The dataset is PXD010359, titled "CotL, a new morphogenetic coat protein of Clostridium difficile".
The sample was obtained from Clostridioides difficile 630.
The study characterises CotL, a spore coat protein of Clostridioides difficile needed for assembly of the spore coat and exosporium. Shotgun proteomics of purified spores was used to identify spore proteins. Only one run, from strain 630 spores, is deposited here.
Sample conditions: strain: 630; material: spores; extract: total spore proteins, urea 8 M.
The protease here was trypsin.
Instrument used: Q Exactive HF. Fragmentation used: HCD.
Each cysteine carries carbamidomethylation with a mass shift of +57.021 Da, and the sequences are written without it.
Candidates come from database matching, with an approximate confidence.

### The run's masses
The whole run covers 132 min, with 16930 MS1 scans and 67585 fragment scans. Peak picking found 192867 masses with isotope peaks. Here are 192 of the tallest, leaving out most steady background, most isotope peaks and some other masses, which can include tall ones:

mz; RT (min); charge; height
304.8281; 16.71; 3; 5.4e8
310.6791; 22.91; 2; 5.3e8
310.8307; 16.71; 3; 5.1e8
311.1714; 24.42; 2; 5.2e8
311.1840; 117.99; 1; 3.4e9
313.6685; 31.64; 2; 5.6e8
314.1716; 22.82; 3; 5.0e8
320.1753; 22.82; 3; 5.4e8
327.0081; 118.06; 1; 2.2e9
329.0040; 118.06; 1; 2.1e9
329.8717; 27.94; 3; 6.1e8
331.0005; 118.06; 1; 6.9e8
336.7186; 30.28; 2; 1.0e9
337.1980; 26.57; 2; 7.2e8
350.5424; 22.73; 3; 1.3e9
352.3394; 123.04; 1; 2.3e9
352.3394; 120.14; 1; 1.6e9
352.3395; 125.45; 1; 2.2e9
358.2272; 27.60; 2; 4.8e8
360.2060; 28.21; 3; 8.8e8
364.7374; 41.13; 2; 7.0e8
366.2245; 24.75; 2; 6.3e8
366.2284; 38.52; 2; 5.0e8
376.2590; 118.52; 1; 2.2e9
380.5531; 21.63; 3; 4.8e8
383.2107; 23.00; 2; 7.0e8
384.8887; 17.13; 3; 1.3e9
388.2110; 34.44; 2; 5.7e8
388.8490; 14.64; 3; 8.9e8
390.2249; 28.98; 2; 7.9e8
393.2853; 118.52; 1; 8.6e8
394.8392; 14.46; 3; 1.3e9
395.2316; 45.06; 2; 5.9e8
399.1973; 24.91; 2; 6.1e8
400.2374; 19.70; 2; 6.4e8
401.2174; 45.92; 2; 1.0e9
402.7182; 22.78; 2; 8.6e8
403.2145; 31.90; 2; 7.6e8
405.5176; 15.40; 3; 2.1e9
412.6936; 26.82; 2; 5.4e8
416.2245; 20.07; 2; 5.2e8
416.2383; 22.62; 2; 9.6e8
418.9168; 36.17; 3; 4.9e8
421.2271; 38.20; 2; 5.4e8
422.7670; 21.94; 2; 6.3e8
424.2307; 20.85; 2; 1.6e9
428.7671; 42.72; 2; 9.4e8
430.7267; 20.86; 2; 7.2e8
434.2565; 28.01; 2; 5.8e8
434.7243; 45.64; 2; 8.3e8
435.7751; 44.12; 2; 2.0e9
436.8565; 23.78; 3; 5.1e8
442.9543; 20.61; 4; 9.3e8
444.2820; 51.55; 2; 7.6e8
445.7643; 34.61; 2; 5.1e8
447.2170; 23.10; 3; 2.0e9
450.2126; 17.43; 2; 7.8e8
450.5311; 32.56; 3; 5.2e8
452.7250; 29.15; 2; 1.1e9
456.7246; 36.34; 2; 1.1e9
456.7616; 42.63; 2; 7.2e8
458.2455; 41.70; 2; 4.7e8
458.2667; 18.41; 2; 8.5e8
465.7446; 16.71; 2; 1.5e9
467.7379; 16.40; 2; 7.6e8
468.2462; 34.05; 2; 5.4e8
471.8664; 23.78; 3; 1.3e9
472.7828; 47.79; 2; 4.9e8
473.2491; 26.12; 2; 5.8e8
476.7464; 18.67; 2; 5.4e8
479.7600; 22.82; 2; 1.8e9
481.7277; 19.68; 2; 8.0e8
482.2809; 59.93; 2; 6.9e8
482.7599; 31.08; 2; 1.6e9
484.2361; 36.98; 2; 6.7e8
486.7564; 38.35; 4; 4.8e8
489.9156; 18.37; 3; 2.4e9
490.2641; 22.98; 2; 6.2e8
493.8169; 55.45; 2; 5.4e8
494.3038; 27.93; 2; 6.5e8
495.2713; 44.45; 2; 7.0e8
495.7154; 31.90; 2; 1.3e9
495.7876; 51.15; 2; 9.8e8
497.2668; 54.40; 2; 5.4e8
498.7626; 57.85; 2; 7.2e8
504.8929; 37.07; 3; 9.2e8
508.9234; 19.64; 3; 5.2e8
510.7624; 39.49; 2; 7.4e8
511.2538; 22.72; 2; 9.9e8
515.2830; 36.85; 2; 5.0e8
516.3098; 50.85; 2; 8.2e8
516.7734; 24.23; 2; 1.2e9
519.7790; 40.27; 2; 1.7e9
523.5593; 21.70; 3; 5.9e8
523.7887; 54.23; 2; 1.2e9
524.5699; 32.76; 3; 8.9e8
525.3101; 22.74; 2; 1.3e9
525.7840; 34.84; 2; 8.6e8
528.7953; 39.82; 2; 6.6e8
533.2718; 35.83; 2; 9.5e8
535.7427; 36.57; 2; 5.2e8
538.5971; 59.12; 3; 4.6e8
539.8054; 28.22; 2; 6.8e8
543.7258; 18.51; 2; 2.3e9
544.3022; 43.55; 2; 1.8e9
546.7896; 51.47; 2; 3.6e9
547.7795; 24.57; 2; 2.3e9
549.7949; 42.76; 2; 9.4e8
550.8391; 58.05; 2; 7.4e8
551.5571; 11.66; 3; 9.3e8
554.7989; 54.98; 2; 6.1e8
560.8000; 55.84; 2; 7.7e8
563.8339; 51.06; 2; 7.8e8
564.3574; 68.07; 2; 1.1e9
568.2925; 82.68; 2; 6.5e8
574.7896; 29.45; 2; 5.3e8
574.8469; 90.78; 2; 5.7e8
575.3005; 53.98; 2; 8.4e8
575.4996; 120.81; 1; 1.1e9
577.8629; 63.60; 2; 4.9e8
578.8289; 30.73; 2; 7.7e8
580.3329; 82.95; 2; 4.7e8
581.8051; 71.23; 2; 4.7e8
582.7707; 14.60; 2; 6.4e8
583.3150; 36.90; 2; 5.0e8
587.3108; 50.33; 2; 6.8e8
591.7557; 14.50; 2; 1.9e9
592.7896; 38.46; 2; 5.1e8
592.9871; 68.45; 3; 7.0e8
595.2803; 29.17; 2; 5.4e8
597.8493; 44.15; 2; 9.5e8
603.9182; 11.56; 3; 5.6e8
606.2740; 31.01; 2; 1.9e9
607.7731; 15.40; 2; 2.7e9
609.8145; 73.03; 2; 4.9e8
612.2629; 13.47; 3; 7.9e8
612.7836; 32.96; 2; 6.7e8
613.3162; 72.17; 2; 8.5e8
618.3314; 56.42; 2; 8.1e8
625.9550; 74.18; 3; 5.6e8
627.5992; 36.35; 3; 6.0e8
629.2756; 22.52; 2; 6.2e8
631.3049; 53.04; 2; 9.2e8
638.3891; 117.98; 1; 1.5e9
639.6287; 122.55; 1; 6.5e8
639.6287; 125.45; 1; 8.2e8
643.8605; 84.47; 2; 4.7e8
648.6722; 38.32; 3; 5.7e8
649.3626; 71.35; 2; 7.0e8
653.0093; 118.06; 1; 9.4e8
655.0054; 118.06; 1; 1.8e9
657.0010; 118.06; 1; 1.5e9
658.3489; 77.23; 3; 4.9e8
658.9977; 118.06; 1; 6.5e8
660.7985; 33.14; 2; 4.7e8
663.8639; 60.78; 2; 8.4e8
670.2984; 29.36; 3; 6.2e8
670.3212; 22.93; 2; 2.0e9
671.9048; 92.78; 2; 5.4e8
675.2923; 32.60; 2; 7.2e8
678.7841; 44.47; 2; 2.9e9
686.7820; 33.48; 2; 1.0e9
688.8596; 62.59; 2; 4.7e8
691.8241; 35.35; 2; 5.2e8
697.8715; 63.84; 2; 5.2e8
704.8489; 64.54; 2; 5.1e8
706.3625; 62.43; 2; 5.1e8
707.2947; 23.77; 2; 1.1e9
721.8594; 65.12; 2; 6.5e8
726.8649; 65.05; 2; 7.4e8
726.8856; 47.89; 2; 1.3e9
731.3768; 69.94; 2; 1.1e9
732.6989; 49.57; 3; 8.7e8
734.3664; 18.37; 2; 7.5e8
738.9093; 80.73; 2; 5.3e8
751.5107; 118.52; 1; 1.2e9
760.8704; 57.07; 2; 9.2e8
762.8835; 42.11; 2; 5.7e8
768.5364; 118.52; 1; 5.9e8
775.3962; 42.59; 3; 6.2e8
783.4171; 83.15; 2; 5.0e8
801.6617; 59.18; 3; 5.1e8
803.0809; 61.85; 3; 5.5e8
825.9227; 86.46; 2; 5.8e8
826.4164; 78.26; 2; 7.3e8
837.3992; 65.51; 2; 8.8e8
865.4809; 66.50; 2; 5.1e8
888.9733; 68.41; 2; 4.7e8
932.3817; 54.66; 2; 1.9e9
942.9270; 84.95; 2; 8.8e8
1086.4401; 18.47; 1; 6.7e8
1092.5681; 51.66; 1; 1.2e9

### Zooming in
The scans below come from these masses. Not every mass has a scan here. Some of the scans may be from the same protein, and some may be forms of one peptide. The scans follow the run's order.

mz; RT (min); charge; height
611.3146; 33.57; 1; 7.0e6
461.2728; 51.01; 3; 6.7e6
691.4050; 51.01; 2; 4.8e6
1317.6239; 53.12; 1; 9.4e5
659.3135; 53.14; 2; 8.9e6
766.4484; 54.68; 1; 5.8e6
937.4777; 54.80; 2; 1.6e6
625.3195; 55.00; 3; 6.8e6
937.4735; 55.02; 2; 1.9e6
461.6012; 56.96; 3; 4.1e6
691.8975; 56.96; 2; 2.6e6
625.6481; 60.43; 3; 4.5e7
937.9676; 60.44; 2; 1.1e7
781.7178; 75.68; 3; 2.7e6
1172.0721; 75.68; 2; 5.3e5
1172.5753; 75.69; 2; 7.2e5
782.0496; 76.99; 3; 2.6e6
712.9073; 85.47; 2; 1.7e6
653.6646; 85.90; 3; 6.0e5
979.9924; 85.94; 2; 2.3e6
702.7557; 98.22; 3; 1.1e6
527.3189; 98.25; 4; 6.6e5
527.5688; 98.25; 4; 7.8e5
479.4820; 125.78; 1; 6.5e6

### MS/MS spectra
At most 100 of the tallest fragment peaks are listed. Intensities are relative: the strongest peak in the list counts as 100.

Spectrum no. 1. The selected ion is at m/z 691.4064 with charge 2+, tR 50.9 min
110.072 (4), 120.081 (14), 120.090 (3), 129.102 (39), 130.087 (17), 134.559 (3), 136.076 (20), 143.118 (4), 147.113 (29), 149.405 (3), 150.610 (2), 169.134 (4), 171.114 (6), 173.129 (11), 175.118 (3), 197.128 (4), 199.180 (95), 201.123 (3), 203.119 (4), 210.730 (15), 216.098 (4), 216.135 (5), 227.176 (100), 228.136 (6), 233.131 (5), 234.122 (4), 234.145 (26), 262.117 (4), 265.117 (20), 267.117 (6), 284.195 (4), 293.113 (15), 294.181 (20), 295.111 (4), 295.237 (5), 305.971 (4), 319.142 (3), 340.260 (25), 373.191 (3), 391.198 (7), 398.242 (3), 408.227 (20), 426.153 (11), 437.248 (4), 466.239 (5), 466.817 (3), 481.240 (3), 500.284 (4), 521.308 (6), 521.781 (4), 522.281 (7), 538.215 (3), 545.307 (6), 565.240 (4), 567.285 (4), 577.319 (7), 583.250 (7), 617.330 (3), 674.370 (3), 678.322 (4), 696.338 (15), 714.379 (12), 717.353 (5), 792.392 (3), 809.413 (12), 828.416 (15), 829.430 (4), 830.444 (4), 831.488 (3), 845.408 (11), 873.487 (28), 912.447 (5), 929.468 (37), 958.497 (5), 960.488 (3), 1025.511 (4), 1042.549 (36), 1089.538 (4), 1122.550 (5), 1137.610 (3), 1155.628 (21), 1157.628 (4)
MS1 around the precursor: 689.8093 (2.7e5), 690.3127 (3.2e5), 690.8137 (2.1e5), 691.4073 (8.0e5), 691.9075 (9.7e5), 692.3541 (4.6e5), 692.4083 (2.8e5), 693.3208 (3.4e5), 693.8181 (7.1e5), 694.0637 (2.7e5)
Assignments:
y1	147.113
y2	234.145
y5	577.319
y6	714.379
y7	828.416
y8	929.468
y9	1042.549
y9++	521.781
y10	1155.628
b2	227.176
b3	340.260
y1-H2O	129.102
y1-NH3	130.087
y2-H2O	216.135
y8-NH3	912.447
a2	199.180
int IS-CO	173.129
int IS	201.123
int TN	216.098
int LTNH	466.239
int HTEI	481.240
imm(H)	110.072
Suggested sequence: LLILTNHTEISK 99%

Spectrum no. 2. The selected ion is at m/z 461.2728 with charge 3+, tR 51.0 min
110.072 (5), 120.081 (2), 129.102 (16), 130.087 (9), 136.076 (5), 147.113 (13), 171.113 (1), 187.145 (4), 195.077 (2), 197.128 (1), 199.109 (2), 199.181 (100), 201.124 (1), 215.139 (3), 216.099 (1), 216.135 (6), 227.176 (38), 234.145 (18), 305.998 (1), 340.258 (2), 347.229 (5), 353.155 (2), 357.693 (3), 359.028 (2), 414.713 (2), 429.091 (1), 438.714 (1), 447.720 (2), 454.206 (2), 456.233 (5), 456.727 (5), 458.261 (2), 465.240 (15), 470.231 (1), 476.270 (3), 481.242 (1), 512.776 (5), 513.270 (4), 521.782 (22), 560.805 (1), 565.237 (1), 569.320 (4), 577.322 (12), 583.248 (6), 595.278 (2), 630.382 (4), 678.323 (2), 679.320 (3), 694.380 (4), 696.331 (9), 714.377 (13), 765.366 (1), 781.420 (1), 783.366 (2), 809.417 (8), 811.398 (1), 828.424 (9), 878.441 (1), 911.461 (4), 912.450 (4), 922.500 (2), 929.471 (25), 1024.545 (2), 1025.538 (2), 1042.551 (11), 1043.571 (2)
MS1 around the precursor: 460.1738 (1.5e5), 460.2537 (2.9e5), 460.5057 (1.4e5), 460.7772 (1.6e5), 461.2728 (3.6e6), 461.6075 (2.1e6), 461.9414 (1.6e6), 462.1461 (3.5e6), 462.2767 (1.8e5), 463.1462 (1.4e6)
The same neutral mass as scan 1, in a different charge state and at about the same time. The peaks in common include scan 1's y1, y2, y5, y6, y7, y8, y9 and y9++.
Assignments:
y1	147.113
y2	234.145
y3	347.229
y4	476.270
y5	577.322
y6	714.377
y6++	357.693
y7	828.424
y7++	414.713
y8	929.471
y8++	465.240
y9	1042.551
y9++	521.782
b2	227.176
b3	340.258
y1-H2O	129.102
y1-NH3	130.087
y2-H2O	216.135
y4-H2O	458.261
y7-NH3	811.398
y8-H2O	911.461
y8-NH3	912.450
y8-H2O++	456.233
y8-NH3++	456.727
y9-H2O	1024.545
y9-NH3	1025.538
y9-H2O++	512.776
y9-NH3++	513.270
y10-H2O++	569.320
a2	199.181
int LT-CO	187.145
int LT-H2O	197.128
int IS	201.124
int LT	215.139
int TN	216.099
int TNH	353.155
int TNHT	454.206
int HTEI	481.242
imm(H)	110.072
Suggested sequence: LLILTNHTEISK 99%

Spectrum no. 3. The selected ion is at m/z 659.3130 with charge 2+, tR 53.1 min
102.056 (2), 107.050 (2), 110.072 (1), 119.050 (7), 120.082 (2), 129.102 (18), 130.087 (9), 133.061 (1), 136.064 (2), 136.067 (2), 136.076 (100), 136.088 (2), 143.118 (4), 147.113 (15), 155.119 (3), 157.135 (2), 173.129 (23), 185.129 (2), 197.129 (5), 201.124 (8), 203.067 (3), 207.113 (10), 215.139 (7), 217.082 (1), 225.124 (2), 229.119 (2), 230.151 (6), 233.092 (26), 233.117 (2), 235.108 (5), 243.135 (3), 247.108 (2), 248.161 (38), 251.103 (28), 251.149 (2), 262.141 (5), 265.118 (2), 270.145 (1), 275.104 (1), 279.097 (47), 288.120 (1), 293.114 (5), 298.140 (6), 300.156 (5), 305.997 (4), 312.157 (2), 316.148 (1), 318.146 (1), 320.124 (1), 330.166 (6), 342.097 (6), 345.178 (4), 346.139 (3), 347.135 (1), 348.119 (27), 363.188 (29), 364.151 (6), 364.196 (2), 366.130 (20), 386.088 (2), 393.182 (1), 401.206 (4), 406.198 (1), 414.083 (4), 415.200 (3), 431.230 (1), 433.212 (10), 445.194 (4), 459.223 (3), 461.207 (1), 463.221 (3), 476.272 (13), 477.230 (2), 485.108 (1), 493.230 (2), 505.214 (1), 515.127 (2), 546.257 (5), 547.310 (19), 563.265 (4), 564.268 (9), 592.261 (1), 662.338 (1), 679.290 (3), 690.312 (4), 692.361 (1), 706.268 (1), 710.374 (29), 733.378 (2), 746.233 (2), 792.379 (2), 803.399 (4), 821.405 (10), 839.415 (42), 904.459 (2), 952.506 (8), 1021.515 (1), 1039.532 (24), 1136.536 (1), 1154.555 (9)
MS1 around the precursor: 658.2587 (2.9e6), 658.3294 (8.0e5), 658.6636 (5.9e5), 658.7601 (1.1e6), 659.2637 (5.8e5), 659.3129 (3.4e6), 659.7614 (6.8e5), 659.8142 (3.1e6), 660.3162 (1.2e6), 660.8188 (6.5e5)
Assignments:
y1	147.113
y2	248.161
y3	363.188
y4	476.272
y5	547.310
y6	710.374
y7	839.415
y8	952.506
y9	1039.532
y10	1154.555
b2	279.097
b3	366.130
y1-H2O	129.102
y1-NH3	130.087
y2-H2O	230.151
y3-H2O	345.178
y6-H2O	692.361
y7-H2O	821.405
y9-H2O	1021.515
b3-H2O	348.119
b4-H2O	461.207
a2	251.103
int AI-CO	157.135
int SI-CO	173.129
int AI	185.129
int SI	201.124
int DS	203.067
int YA-CO	207.113
int IE-CO	215.139
int DT	217.082
int IE-H2O	225.124
int ID	229.119
int YA	235.108
int IE	243.135
int EY-CO	265.118
int EY-H2O	275.104
int EY	293.114
int DSI-H2O	298.140
int AID	300.156
int SIE-H2O	312.157
int DSI	316.148
int SIE	330.166
int EYA-H2O	346.139
int EYA	364.151
int AIDT	401.206
int IEY	406.198
int DSIE	445.194
int YAID	463.221
int SIEY	493.230
imm(E)	102.056
imm(Y)	136.076
Suggested sequence: YDSIEYAIDTK 99%

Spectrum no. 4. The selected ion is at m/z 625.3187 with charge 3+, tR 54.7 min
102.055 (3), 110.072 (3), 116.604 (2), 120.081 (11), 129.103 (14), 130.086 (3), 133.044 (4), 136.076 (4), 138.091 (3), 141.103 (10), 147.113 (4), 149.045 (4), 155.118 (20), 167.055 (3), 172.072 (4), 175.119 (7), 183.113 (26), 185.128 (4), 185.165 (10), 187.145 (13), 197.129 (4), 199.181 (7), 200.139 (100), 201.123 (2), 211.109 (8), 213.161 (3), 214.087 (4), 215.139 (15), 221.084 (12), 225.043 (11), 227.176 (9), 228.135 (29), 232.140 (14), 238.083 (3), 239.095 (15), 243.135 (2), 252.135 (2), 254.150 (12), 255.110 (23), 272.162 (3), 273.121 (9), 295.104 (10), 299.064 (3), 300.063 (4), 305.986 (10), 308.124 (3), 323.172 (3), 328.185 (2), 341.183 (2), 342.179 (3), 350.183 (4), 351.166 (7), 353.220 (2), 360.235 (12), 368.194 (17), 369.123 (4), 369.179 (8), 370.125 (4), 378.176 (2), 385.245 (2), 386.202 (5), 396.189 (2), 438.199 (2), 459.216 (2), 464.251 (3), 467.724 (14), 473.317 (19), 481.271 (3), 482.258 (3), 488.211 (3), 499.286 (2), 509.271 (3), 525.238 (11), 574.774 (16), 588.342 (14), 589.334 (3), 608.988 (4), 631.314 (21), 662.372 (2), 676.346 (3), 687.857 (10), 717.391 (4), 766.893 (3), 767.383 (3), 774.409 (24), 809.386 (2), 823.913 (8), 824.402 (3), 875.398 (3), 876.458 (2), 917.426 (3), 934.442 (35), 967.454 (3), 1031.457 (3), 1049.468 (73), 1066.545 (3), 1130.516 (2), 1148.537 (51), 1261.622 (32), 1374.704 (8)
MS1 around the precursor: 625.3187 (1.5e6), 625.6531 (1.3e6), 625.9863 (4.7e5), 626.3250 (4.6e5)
Assignments:
y1	175.119
y2	232.140
y3	360.235
y4	473.317
y5	588.342
y6	717.391
y7	774.409
y8	934.442
y8++	467.724
y9	1049.468
y9++	525.238
y10	1148.537
y10++	574.774
y11	1261.622
y11++	631.314
y12	1374.704
y12++	687.857
y14++	766.893
y15++	823.913
b2	228.135
b3	342.179
y8-NH3++	459.216
y9-H2O	1031.457
y10-H2O	1130.516
b2-NH3	211.109
a2	200.139
int NG	172.072
int LV-CO	185.165
int TI-CO	187.145
int TI-H2O	197.129
int IL-CO	199.181
int LV	213.161
int TI	215.139
int IL	227.176
int GTI-H2O	254.150
int NGT-H2O	255.110
int GTI	272.162
int NGT	273.121
int LVD	328.185
int GTIL	385.245
int LNGT	386.202
imm(E)	102.055
imm(C(cam))	133.044
Suggested sequence: NLNGTILVDCGEDIKGR 99%

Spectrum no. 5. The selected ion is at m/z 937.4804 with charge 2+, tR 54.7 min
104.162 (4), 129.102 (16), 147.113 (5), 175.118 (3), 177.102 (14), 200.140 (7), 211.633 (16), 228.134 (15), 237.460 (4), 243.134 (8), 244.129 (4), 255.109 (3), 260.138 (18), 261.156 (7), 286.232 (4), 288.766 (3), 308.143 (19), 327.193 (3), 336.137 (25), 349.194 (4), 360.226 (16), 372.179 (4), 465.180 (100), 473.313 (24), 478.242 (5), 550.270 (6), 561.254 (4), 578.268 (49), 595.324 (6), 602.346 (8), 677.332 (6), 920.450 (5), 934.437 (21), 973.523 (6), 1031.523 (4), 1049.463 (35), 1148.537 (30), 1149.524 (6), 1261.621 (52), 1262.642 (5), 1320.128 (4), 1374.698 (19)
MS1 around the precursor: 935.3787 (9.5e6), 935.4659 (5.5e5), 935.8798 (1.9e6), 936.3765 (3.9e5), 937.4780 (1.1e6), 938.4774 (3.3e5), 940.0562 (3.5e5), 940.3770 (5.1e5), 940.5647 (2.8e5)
Same neutral mass as scan 4, at another charge and at about the same time. Shared peaks include scan 4's b2, y1, y4, y8, y9, y10, y11 and y12.
Assignments:
y1	175.118
y4	473.313
y8	934.437
y9	1049.463
y10	1148.537
y11	1261.621
y12	1374.698
b2	228.134
b6-H2O	595.324
a2	200.140
Suggested sequence: NLNGTILVDCGEDIKGR 90%

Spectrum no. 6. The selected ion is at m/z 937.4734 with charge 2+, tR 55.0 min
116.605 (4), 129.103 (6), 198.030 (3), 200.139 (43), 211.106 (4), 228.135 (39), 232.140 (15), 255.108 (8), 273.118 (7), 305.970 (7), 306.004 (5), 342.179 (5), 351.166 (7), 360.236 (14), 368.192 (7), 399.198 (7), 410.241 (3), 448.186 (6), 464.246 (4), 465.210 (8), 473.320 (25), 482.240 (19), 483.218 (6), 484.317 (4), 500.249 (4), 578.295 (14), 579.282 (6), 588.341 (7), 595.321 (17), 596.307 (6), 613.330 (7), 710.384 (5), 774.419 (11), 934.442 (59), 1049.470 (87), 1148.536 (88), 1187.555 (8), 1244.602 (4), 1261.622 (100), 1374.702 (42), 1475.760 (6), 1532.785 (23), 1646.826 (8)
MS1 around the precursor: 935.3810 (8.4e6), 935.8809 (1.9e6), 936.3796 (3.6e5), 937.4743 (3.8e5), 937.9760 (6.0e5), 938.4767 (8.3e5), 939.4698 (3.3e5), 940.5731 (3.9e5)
Same neutral mass as scan 4, at another charge and at about the same time. The peaks in common include scan 4's y4, y5, y7, y8, y9, y10, y11 and y12.
Assignments:
y2	232.140
y3	360.236
y4	473.320
y5	588.341
y7	774.419
y8	934.442
y9	1049.470
y10	1148.536
y11	1261.622
y12	1374.702
y13	1475.760
y14	1532.785
y15	1646.826
b2	228.135
b3	342.179
b4	399.198
b5	500.249
b6	613.330
y11-NH3	1244.602
b2-NH3	211.106
b5-H2O	482.240
b5-NH3	483.218
b6-H2O	595.321
b6-NH3	596.307
a2	200.139
int NGT-H2O	255.108
int NGT	273.118
Suggested sequence: NLNGTILVDCGEDIKGR 99%

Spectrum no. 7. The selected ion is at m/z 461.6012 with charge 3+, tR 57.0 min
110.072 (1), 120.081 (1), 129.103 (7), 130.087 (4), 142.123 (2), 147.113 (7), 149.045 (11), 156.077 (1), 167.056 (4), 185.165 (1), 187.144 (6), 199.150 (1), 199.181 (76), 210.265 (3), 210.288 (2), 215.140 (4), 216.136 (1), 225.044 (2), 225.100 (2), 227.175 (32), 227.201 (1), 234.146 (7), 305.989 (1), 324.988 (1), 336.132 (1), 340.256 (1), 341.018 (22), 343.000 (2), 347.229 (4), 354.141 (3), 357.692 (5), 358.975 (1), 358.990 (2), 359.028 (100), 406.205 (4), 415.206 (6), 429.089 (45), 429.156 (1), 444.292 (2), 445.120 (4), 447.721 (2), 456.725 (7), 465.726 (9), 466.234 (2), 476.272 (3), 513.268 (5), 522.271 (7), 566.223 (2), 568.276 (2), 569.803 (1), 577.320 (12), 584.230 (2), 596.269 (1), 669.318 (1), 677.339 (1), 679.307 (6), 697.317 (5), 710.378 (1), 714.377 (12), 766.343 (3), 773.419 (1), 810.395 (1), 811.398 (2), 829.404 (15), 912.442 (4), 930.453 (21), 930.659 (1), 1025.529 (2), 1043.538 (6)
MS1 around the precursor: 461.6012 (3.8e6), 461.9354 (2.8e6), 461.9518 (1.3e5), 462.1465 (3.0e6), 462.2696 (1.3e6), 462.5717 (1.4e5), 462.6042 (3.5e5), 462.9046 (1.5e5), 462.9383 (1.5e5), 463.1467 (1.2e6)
Compared with scan 1, the neutral mass is about 0.98 Da heavier. Shared peaks include scan 1's b2, b3, y1, y2, y5 and y6. Shifted by that mass, divided by the ion's charge: that scan's y7 to 829.404, y8 to 930.453, y9 to 1043.538, y9++ to 522.271.
Assignments:
y1	147.113
y2	234.146
y3	347.229
y4	476.272
y5	577.320
y6	714.377
y6++	357.692
y7	829.404
y7++	415.206
y8	930.453
y8++	465.726
y9	1043.538
y9++	522.271
b2	227.175
b3	340.256
y1-H2O	129.103
y1-NH3	130.087
y2-H2O	216.136
y7-H2O	811.398
y7-H2O++	406.205
y8-H2O	912.442
y8-H2O++	456.725
y9-H2O	1025.529
y9-H2O++	513.268
y10-H2O++	569.803
a2	199.181
int LT-CO	187.144
int LT	215.140
int TN(+0.98)H-H2O	336.132
int TN(+0.98)H	354.141
imm(H)	110.072
Suggested sequence: LLILTN(+0.98)HTEISK 99%

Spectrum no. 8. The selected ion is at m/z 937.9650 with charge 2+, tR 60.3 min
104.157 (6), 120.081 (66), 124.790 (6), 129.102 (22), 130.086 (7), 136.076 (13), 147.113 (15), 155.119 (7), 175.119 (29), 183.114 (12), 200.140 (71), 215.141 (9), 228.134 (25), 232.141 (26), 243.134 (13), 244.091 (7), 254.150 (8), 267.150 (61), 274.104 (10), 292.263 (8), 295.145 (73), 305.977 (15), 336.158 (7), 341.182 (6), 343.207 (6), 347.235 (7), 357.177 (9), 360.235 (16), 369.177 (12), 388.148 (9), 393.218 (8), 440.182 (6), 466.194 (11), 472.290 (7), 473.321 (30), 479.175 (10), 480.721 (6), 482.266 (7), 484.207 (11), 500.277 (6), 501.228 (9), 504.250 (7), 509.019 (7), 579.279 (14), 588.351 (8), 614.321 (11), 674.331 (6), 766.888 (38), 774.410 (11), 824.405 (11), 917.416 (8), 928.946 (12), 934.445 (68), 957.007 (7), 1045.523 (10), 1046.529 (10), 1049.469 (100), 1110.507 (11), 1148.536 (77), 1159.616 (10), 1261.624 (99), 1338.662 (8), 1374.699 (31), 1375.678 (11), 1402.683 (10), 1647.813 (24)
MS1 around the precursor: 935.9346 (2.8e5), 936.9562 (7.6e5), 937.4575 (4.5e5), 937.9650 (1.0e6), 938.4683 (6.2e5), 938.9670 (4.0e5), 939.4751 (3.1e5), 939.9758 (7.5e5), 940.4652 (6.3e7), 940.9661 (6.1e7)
Compared with scan 5, the neutral mass is about 0.97 Da heavier. The peaks in common include scan 5's b2, y1, y4, y8, y9, y10, y11 and y12.
Assignments:
y1	175.119
y2	232.141
y3	360.235
y4	473.321
y5	588.351
y7	774.410
y8	934.445
y9	1049.469
y10	1148.536
y11	1261.624
y12	1374.699
y14++	766.888
y15	1647.813
y15++	824.405
b2	228.134
b5	501.228
b6	614.321
y3-NH3	343.207
y8-NH3	917.416
b5-NH3	484.207
a2	200.140
int TI	215.141
int N(+0.98)GT	274.104
Suggested sequence: NLN(+0.98)GTILVDCGEDIKGR 99%

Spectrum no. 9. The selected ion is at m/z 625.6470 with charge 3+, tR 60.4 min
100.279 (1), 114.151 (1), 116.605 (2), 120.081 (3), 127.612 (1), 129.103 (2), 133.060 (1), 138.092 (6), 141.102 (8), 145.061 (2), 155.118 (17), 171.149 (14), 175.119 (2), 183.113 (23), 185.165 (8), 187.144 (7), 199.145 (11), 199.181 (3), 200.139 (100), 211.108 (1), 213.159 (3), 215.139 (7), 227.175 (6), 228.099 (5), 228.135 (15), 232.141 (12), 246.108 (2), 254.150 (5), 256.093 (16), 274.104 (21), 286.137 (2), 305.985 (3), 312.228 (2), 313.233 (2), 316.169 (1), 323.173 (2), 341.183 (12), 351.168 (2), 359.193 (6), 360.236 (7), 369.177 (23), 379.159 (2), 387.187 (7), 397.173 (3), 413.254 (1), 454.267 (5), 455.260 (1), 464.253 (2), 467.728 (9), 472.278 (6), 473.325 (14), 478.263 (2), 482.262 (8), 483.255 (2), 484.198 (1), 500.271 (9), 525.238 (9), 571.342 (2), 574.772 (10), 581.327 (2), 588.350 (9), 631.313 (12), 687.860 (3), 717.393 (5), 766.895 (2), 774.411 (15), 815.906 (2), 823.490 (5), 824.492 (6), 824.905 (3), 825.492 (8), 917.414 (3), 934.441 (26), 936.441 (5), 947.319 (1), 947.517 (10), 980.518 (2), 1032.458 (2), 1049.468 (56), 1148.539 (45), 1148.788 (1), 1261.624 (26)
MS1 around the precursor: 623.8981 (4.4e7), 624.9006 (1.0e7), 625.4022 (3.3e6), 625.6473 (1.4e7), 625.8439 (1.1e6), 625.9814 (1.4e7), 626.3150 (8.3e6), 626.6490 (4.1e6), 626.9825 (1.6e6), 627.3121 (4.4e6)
Same neutral mass as scan 8, at another charge and at about the same time. Shared peaks include that scan's y4, y5, y7, y8, y9, y10, y11 and y14++.
Assignments:
y1	175.119
y2	232.141
y3	360.236
y4	473.325
y5	588.350
y6	717.393
y6++	359.193
y7	774.411
y8	934.441
y8++	467.728
y9	1049.468
y9++	525.238
y10	1148.539
y10++	574.772
y11	1261.624
y11++	631.313
y12++	687.860
y14++	766.895
b2	228.135
y8-NH3	917.414
y9-NH3	1032.458
y15-NH3++	815.906
b2-NH3	211.108
b5-NH3	484.198
a2	200.139
int LV-CO	185.165
int TI-CO	187.144
int IL-CO	199.181
int LV	213.159
int TI	215.139
int IL	227.175
int N(+0.98)GT-H2O	256.093
int N(+0.98)GT	274.104
int LN(+0.98)GT	387.187
Suggested sequence: NLN(+0.98)GTILVDCGEDIKGR 90%

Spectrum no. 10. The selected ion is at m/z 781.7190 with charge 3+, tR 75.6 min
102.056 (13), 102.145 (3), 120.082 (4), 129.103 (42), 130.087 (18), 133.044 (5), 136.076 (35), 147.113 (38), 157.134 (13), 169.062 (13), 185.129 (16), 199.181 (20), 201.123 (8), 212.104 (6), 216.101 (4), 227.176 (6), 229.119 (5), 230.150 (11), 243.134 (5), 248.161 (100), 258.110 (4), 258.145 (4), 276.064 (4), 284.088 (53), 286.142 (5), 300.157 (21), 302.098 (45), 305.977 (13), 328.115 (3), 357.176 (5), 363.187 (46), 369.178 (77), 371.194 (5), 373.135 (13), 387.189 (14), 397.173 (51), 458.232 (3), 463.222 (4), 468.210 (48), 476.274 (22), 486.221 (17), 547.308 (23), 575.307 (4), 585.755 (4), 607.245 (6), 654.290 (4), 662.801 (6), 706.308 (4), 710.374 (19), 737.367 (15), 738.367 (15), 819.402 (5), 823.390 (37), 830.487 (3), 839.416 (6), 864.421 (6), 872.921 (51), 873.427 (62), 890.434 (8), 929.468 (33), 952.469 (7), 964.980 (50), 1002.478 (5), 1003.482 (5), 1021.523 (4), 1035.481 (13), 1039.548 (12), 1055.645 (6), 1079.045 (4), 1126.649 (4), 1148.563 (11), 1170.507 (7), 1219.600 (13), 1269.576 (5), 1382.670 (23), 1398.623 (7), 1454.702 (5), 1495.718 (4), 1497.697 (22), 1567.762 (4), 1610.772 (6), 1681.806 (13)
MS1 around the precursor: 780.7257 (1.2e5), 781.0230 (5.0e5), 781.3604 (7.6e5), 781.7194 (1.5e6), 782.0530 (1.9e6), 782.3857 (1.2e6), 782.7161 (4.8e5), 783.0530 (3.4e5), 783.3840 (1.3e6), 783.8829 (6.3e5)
Against scan 3, this peptide measures about 1025.52 Da heavier. Recurring here: scan 3's y1, y2, y3, y4, y5, y6 and y7.
Assignments:
y1	147.113
y2	248.161
y3	363.187
y4	476.274
y5	547.308
y6	710.374
y7	839.416
y12++	737.367
y14++	823.390
y15++	872.921
y16++	929.468
y17++	964.980
y18++	1021.523
y19++	1079.045
b3	302.098
b5	486.221
y1-H2O	129.103
y1-NH3	130.087
y2-H2O	230.150
y15-NH3++	864.421
b2-H2O	169.062
b3-H2O	284.088
b4-H2O	397.173
b5-H2O	468.210
a1	102.056
int IA-CO	157.134
int IA	185.129
int SI	201.123
int DI	229.119
int IE	243.134
int GDI	286.142
int DIA	300.157
int GDIA	357.176
int YAID	463.222
imm(Y)	136.076
y15++ M+1	873.427
Suggested sequence: EGDIAIVGDRYDSIEYAIDTK 99%

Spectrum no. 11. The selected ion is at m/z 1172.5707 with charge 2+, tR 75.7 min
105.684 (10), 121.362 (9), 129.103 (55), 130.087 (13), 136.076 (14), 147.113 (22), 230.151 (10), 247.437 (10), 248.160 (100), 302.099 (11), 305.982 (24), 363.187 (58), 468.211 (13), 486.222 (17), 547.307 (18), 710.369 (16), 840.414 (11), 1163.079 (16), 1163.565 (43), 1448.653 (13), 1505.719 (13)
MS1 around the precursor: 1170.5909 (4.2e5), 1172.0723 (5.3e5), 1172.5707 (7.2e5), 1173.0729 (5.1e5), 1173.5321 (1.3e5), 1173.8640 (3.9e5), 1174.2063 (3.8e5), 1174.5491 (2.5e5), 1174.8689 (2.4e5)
Assignments:
y1	147.113
y2	248.160
y3	363.187
y5	547.307
y6	710.369
b3	302.099
b5	486.222
y1-H2O	129.103
y1-NH3	130.087
y2-H2O	230.151
b5-H2O	468.211
precursor-NH3++	1163.565
imm(Y)	136.076
Suggested sequence: EGDIAIVGDRYDSIEYAIDTK with an M+1 precursor 90%

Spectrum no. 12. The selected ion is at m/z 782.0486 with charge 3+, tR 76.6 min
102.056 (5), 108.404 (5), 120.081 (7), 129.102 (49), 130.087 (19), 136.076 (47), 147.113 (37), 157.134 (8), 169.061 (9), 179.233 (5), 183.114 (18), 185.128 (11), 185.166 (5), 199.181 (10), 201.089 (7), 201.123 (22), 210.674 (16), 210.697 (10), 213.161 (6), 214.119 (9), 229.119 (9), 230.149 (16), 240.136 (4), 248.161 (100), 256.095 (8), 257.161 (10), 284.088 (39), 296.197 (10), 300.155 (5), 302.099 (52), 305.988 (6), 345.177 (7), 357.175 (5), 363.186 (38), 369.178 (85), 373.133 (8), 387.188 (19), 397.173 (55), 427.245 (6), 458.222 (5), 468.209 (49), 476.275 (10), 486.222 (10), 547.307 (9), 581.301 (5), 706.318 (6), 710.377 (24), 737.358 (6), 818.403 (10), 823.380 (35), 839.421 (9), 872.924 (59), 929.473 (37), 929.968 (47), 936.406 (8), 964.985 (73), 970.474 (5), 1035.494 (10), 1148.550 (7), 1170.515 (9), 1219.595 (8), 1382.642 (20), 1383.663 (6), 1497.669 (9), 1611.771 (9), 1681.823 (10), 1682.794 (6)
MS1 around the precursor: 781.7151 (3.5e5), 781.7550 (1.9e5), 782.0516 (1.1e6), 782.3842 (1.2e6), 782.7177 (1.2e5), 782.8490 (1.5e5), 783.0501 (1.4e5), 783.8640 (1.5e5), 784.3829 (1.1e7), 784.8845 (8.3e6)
Assignments:
y1	147.113
y2	248.161
y3	363.186
y4	476.275
y5	547.307
y6	710.377
y7	839.421
y12++	737.358
y14++	823.380
y15++	872.924
y16++	929.473
y17++	964.985
b3	302.099
b5	486.222
y1-H2O	129.102
y1-NH3	130.087
y2-H2O	230.149
y3-H2O	345.177
b2-H2O	169.061
b3-H2O	284.088
b4-H2O	397.173
b5-H2O	468.209
b6-H2O	581.301
a1	102.056
a5	458.222
int IA-CO	157.134
int SI-H2O	183.114
int IA	185.128
int IV-CO	185.166
int SI	201.123
int IV	213.161
int DI	229.119
int DIA	300.155
int GDIA	357.175
imm(Y)	136.076
y16++ M+1	929.968
Suggested sequence: EGDIAIVGDRYDSIEYAIDTK with an M+1 precursor 99%

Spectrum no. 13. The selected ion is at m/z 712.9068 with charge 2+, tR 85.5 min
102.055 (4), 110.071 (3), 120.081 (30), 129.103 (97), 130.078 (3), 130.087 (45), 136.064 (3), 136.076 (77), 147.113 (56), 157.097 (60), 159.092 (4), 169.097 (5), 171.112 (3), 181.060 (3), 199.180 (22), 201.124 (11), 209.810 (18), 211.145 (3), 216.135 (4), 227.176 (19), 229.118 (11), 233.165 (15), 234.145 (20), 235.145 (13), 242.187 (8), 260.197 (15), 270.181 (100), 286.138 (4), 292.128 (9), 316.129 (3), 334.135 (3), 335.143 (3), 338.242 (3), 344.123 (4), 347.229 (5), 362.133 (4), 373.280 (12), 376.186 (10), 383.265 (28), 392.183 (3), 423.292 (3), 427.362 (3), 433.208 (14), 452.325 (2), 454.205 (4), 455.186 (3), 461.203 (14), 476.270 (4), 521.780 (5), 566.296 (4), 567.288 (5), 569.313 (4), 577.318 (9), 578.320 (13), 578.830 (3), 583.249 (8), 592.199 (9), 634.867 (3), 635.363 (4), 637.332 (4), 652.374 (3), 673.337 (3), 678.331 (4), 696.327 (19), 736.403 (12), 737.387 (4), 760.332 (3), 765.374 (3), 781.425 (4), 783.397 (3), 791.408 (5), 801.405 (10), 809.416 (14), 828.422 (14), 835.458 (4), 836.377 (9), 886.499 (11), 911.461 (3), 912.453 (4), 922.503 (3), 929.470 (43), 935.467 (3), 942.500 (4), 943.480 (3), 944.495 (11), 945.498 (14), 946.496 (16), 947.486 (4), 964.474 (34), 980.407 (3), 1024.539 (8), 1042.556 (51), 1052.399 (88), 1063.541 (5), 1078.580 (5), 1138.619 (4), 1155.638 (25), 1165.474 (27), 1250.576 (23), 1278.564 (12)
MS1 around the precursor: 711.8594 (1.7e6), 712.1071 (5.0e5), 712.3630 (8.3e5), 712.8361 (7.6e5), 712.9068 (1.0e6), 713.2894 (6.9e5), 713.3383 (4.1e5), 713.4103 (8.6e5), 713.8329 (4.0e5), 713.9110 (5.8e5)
Compared with scan 1, this peptide measures about 43.00 Da heavier. Recurring here: that scan's y1, y2, y5, y7, y8, y9, y9++ and y10. Shifted by that mass: that scan's b2 to 270.181, b3 to 383.265.
Assignments:
y1	147.113
y2	234.145
y3	347.229
y4	476.270
y5	577.318
y7	828.422
y8	929.470
y9	1042.556
y9++	521.780
y10	1155.638
y10++	578.320
y11++	634.867
b1	157.097
b2	270.181
b3	383.265
y1-NH3	130.087
y2-H2O	216.135
y8-H2O	911.461
y9-H2O	1024.539
y10-NH3	1138.619
y10-H2O++	569.313
a1	129.103
a2	242.187
int LI-CO	199.180
int IS	201.124
int LI	227.176
int TNHT	454.205
imm(E)	102.055
imm(H)	110.071
y11++ M+1	635.363
Suggested sequence: (+43.01)-LLILTNHTEISK 85%; alternatively anything else 15%

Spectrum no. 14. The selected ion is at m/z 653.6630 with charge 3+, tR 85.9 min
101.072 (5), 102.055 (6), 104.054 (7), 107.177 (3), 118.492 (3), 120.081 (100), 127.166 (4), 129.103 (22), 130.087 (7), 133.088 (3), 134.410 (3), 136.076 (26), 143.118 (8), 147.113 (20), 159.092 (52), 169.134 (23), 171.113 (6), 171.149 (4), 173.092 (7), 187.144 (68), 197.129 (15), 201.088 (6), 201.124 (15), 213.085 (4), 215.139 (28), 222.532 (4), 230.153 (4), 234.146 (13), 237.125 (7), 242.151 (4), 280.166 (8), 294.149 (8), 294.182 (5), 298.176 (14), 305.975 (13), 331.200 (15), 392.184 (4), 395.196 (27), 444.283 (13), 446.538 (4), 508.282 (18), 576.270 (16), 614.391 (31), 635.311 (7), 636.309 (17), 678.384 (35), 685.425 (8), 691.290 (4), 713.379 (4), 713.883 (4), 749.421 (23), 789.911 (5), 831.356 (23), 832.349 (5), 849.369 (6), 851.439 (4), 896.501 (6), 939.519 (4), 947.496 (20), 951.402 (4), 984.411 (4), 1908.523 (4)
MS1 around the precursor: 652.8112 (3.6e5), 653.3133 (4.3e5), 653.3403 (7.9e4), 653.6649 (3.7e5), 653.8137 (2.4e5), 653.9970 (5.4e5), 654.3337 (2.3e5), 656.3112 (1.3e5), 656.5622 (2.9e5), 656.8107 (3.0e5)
Assignments:
y1	147.113
y2	294.149
y3	395.196
y4	508.282
y6	678.384
y7	749.421
b2	215.139
y1-H2O	129.103
y1-NH3	130.087
y3-CH4SO	331.200
y4-CH4SO	444.283
y6-CH4SO	614.391
y7-CH4SO	685.425
b2-H2O	197.129
b3-H2O	294.182
a2	187.144
int GI-CO	143.118
int GI	171.113
int VT	201.124
int AGI	242.151
int PVT-H2O	280.166
int PVT	298.176
int PVTYD	576.270
int PVTYDD	691.290
imm(M)	104.054
imm(F)	120.081
imm(Y)	136.076
Suggested sequence: TLPVTYDDGTFAGIITM(+15.99)K 90%

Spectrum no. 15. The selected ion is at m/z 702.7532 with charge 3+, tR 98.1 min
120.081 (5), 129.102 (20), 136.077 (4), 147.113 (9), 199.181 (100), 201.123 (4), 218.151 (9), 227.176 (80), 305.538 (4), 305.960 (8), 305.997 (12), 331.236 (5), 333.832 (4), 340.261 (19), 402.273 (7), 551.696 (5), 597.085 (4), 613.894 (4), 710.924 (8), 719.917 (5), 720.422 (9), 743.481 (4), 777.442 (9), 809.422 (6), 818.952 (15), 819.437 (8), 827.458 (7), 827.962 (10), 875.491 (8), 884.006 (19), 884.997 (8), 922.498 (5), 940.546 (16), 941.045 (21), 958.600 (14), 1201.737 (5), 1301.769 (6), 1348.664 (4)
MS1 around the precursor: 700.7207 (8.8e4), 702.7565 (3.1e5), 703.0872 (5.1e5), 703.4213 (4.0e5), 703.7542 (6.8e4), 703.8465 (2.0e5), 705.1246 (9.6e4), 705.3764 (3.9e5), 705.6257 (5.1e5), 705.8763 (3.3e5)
Compared with scan 1, the neutral mass is about 724.44 Da heavier. The peaks in common include scan 1's b2, b3 and y1. Moved by the same mass, divided by the ion's charge: scan 1's y2 to 958.600 (y9 here), y5 to 1301.769 (y12 here), y9++ to 884.006 (y16++ here).
Assignments:
y1	147.113
y2	218.151
y3	331.236
y4	402.273
y9	958.600
y12	1301.769
y13++	719.917
y15++	827.458
y16++	884.006
y17++	940.546
b2	227.176
b3	340.261
y1-H2O	129.102
y2-NH3	201.123
y15-NH3++	818.952
y16-NH3++	875.491
a2	199.181
y15++ M+1	827.962
y17++ M+1	941.045
Suggested sequence: LLILTNHTEISKDLLALAK 99%

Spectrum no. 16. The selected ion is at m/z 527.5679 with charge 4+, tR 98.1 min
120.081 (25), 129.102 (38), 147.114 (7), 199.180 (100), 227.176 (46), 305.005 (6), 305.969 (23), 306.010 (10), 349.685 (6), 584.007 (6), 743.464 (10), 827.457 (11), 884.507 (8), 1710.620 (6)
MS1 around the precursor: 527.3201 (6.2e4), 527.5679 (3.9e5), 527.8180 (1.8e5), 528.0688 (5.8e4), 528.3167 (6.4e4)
Assignments:
y1	147.114
y7	743.464
y15++	827.457
b2	227.176
y1-H2O	129.102
a2	199.180
Suggested sequence: LLILTNHTEISKDLLALAK with an M+1 precursor 60%; alternatively anything else 40%

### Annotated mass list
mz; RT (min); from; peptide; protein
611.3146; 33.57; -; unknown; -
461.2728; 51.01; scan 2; LLILTNHTEISK; ppaC
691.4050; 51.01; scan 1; LLILTNHTEISK; ppaC
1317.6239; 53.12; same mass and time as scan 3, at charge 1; YDSIEYAIDTK; ppaC
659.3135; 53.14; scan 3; YDSIEYAIDTK; ppaC
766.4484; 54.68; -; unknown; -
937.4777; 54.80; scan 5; NLNGTILVDCGEDIKGR; ppaC
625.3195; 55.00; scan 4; NLNGTILVDCGEDIKGR; ppaC
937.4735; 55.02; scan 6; NLNGTILVDCGEDIKGR; ppaC
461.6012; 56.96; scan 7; LLILTN(+0.98)HTEISK; ppaC
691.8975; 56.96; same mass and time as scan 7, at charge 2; LLILTN(+0.98)HTEISK; ppaC
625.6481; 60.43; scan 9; NLN(+0.98)GTILVDCGEDIKGR; ppaC
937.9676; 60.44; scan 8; NLN(+0.98)GTILVDCGEDIKGR; ppaC
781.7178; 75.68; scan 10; EGDIAIVGDRYDSIEYAIDTK; ppaC
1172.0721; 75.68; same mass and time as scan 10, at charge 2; EGDIAIVGDRYDSIEYAIDTK; ppaC
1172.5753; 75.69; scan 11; EGDIAIVGDRYDSIEYAIDTK with an M+1 precursor; ppaC
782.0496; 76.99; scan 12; EGDIAIVGDRYDSIEYAIDTK with an M+1 precursor; ppaC
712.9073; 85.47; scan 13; (+43.01)-LLILTNHTEISK; ppaC
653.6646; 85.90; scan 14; TLPVTYDDGTFAGIITM(+15.99)K; ppaC
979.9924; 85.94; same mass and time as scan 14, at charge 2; TLPVTYDDGTFAGIITM(+15.99)K; ppaC
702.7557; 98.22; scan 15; LLILTNHTEISKDLLALAK; ppaC
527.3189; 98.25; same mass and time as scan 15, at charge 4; LLILTNHTEISKDLLALAK; ppaC
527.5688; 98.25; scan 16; LLILTNHTEISKDLLALAK with an M+1 precursor (uncertain); ppaC, if the peptide is right
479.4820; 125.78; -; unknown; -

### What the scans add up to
- Scans 1, 2, 3, 4, 5, 6, 7, 8, 9, 10, 11, 12, 13, 14 and 15: 6 peptides of inorganic diphosphatase (ppaC, Q18D73). These scans cover residues 98-115, 139-155, 172-192 and 195-213 of its 532 residues. Scan 16 may belong here too.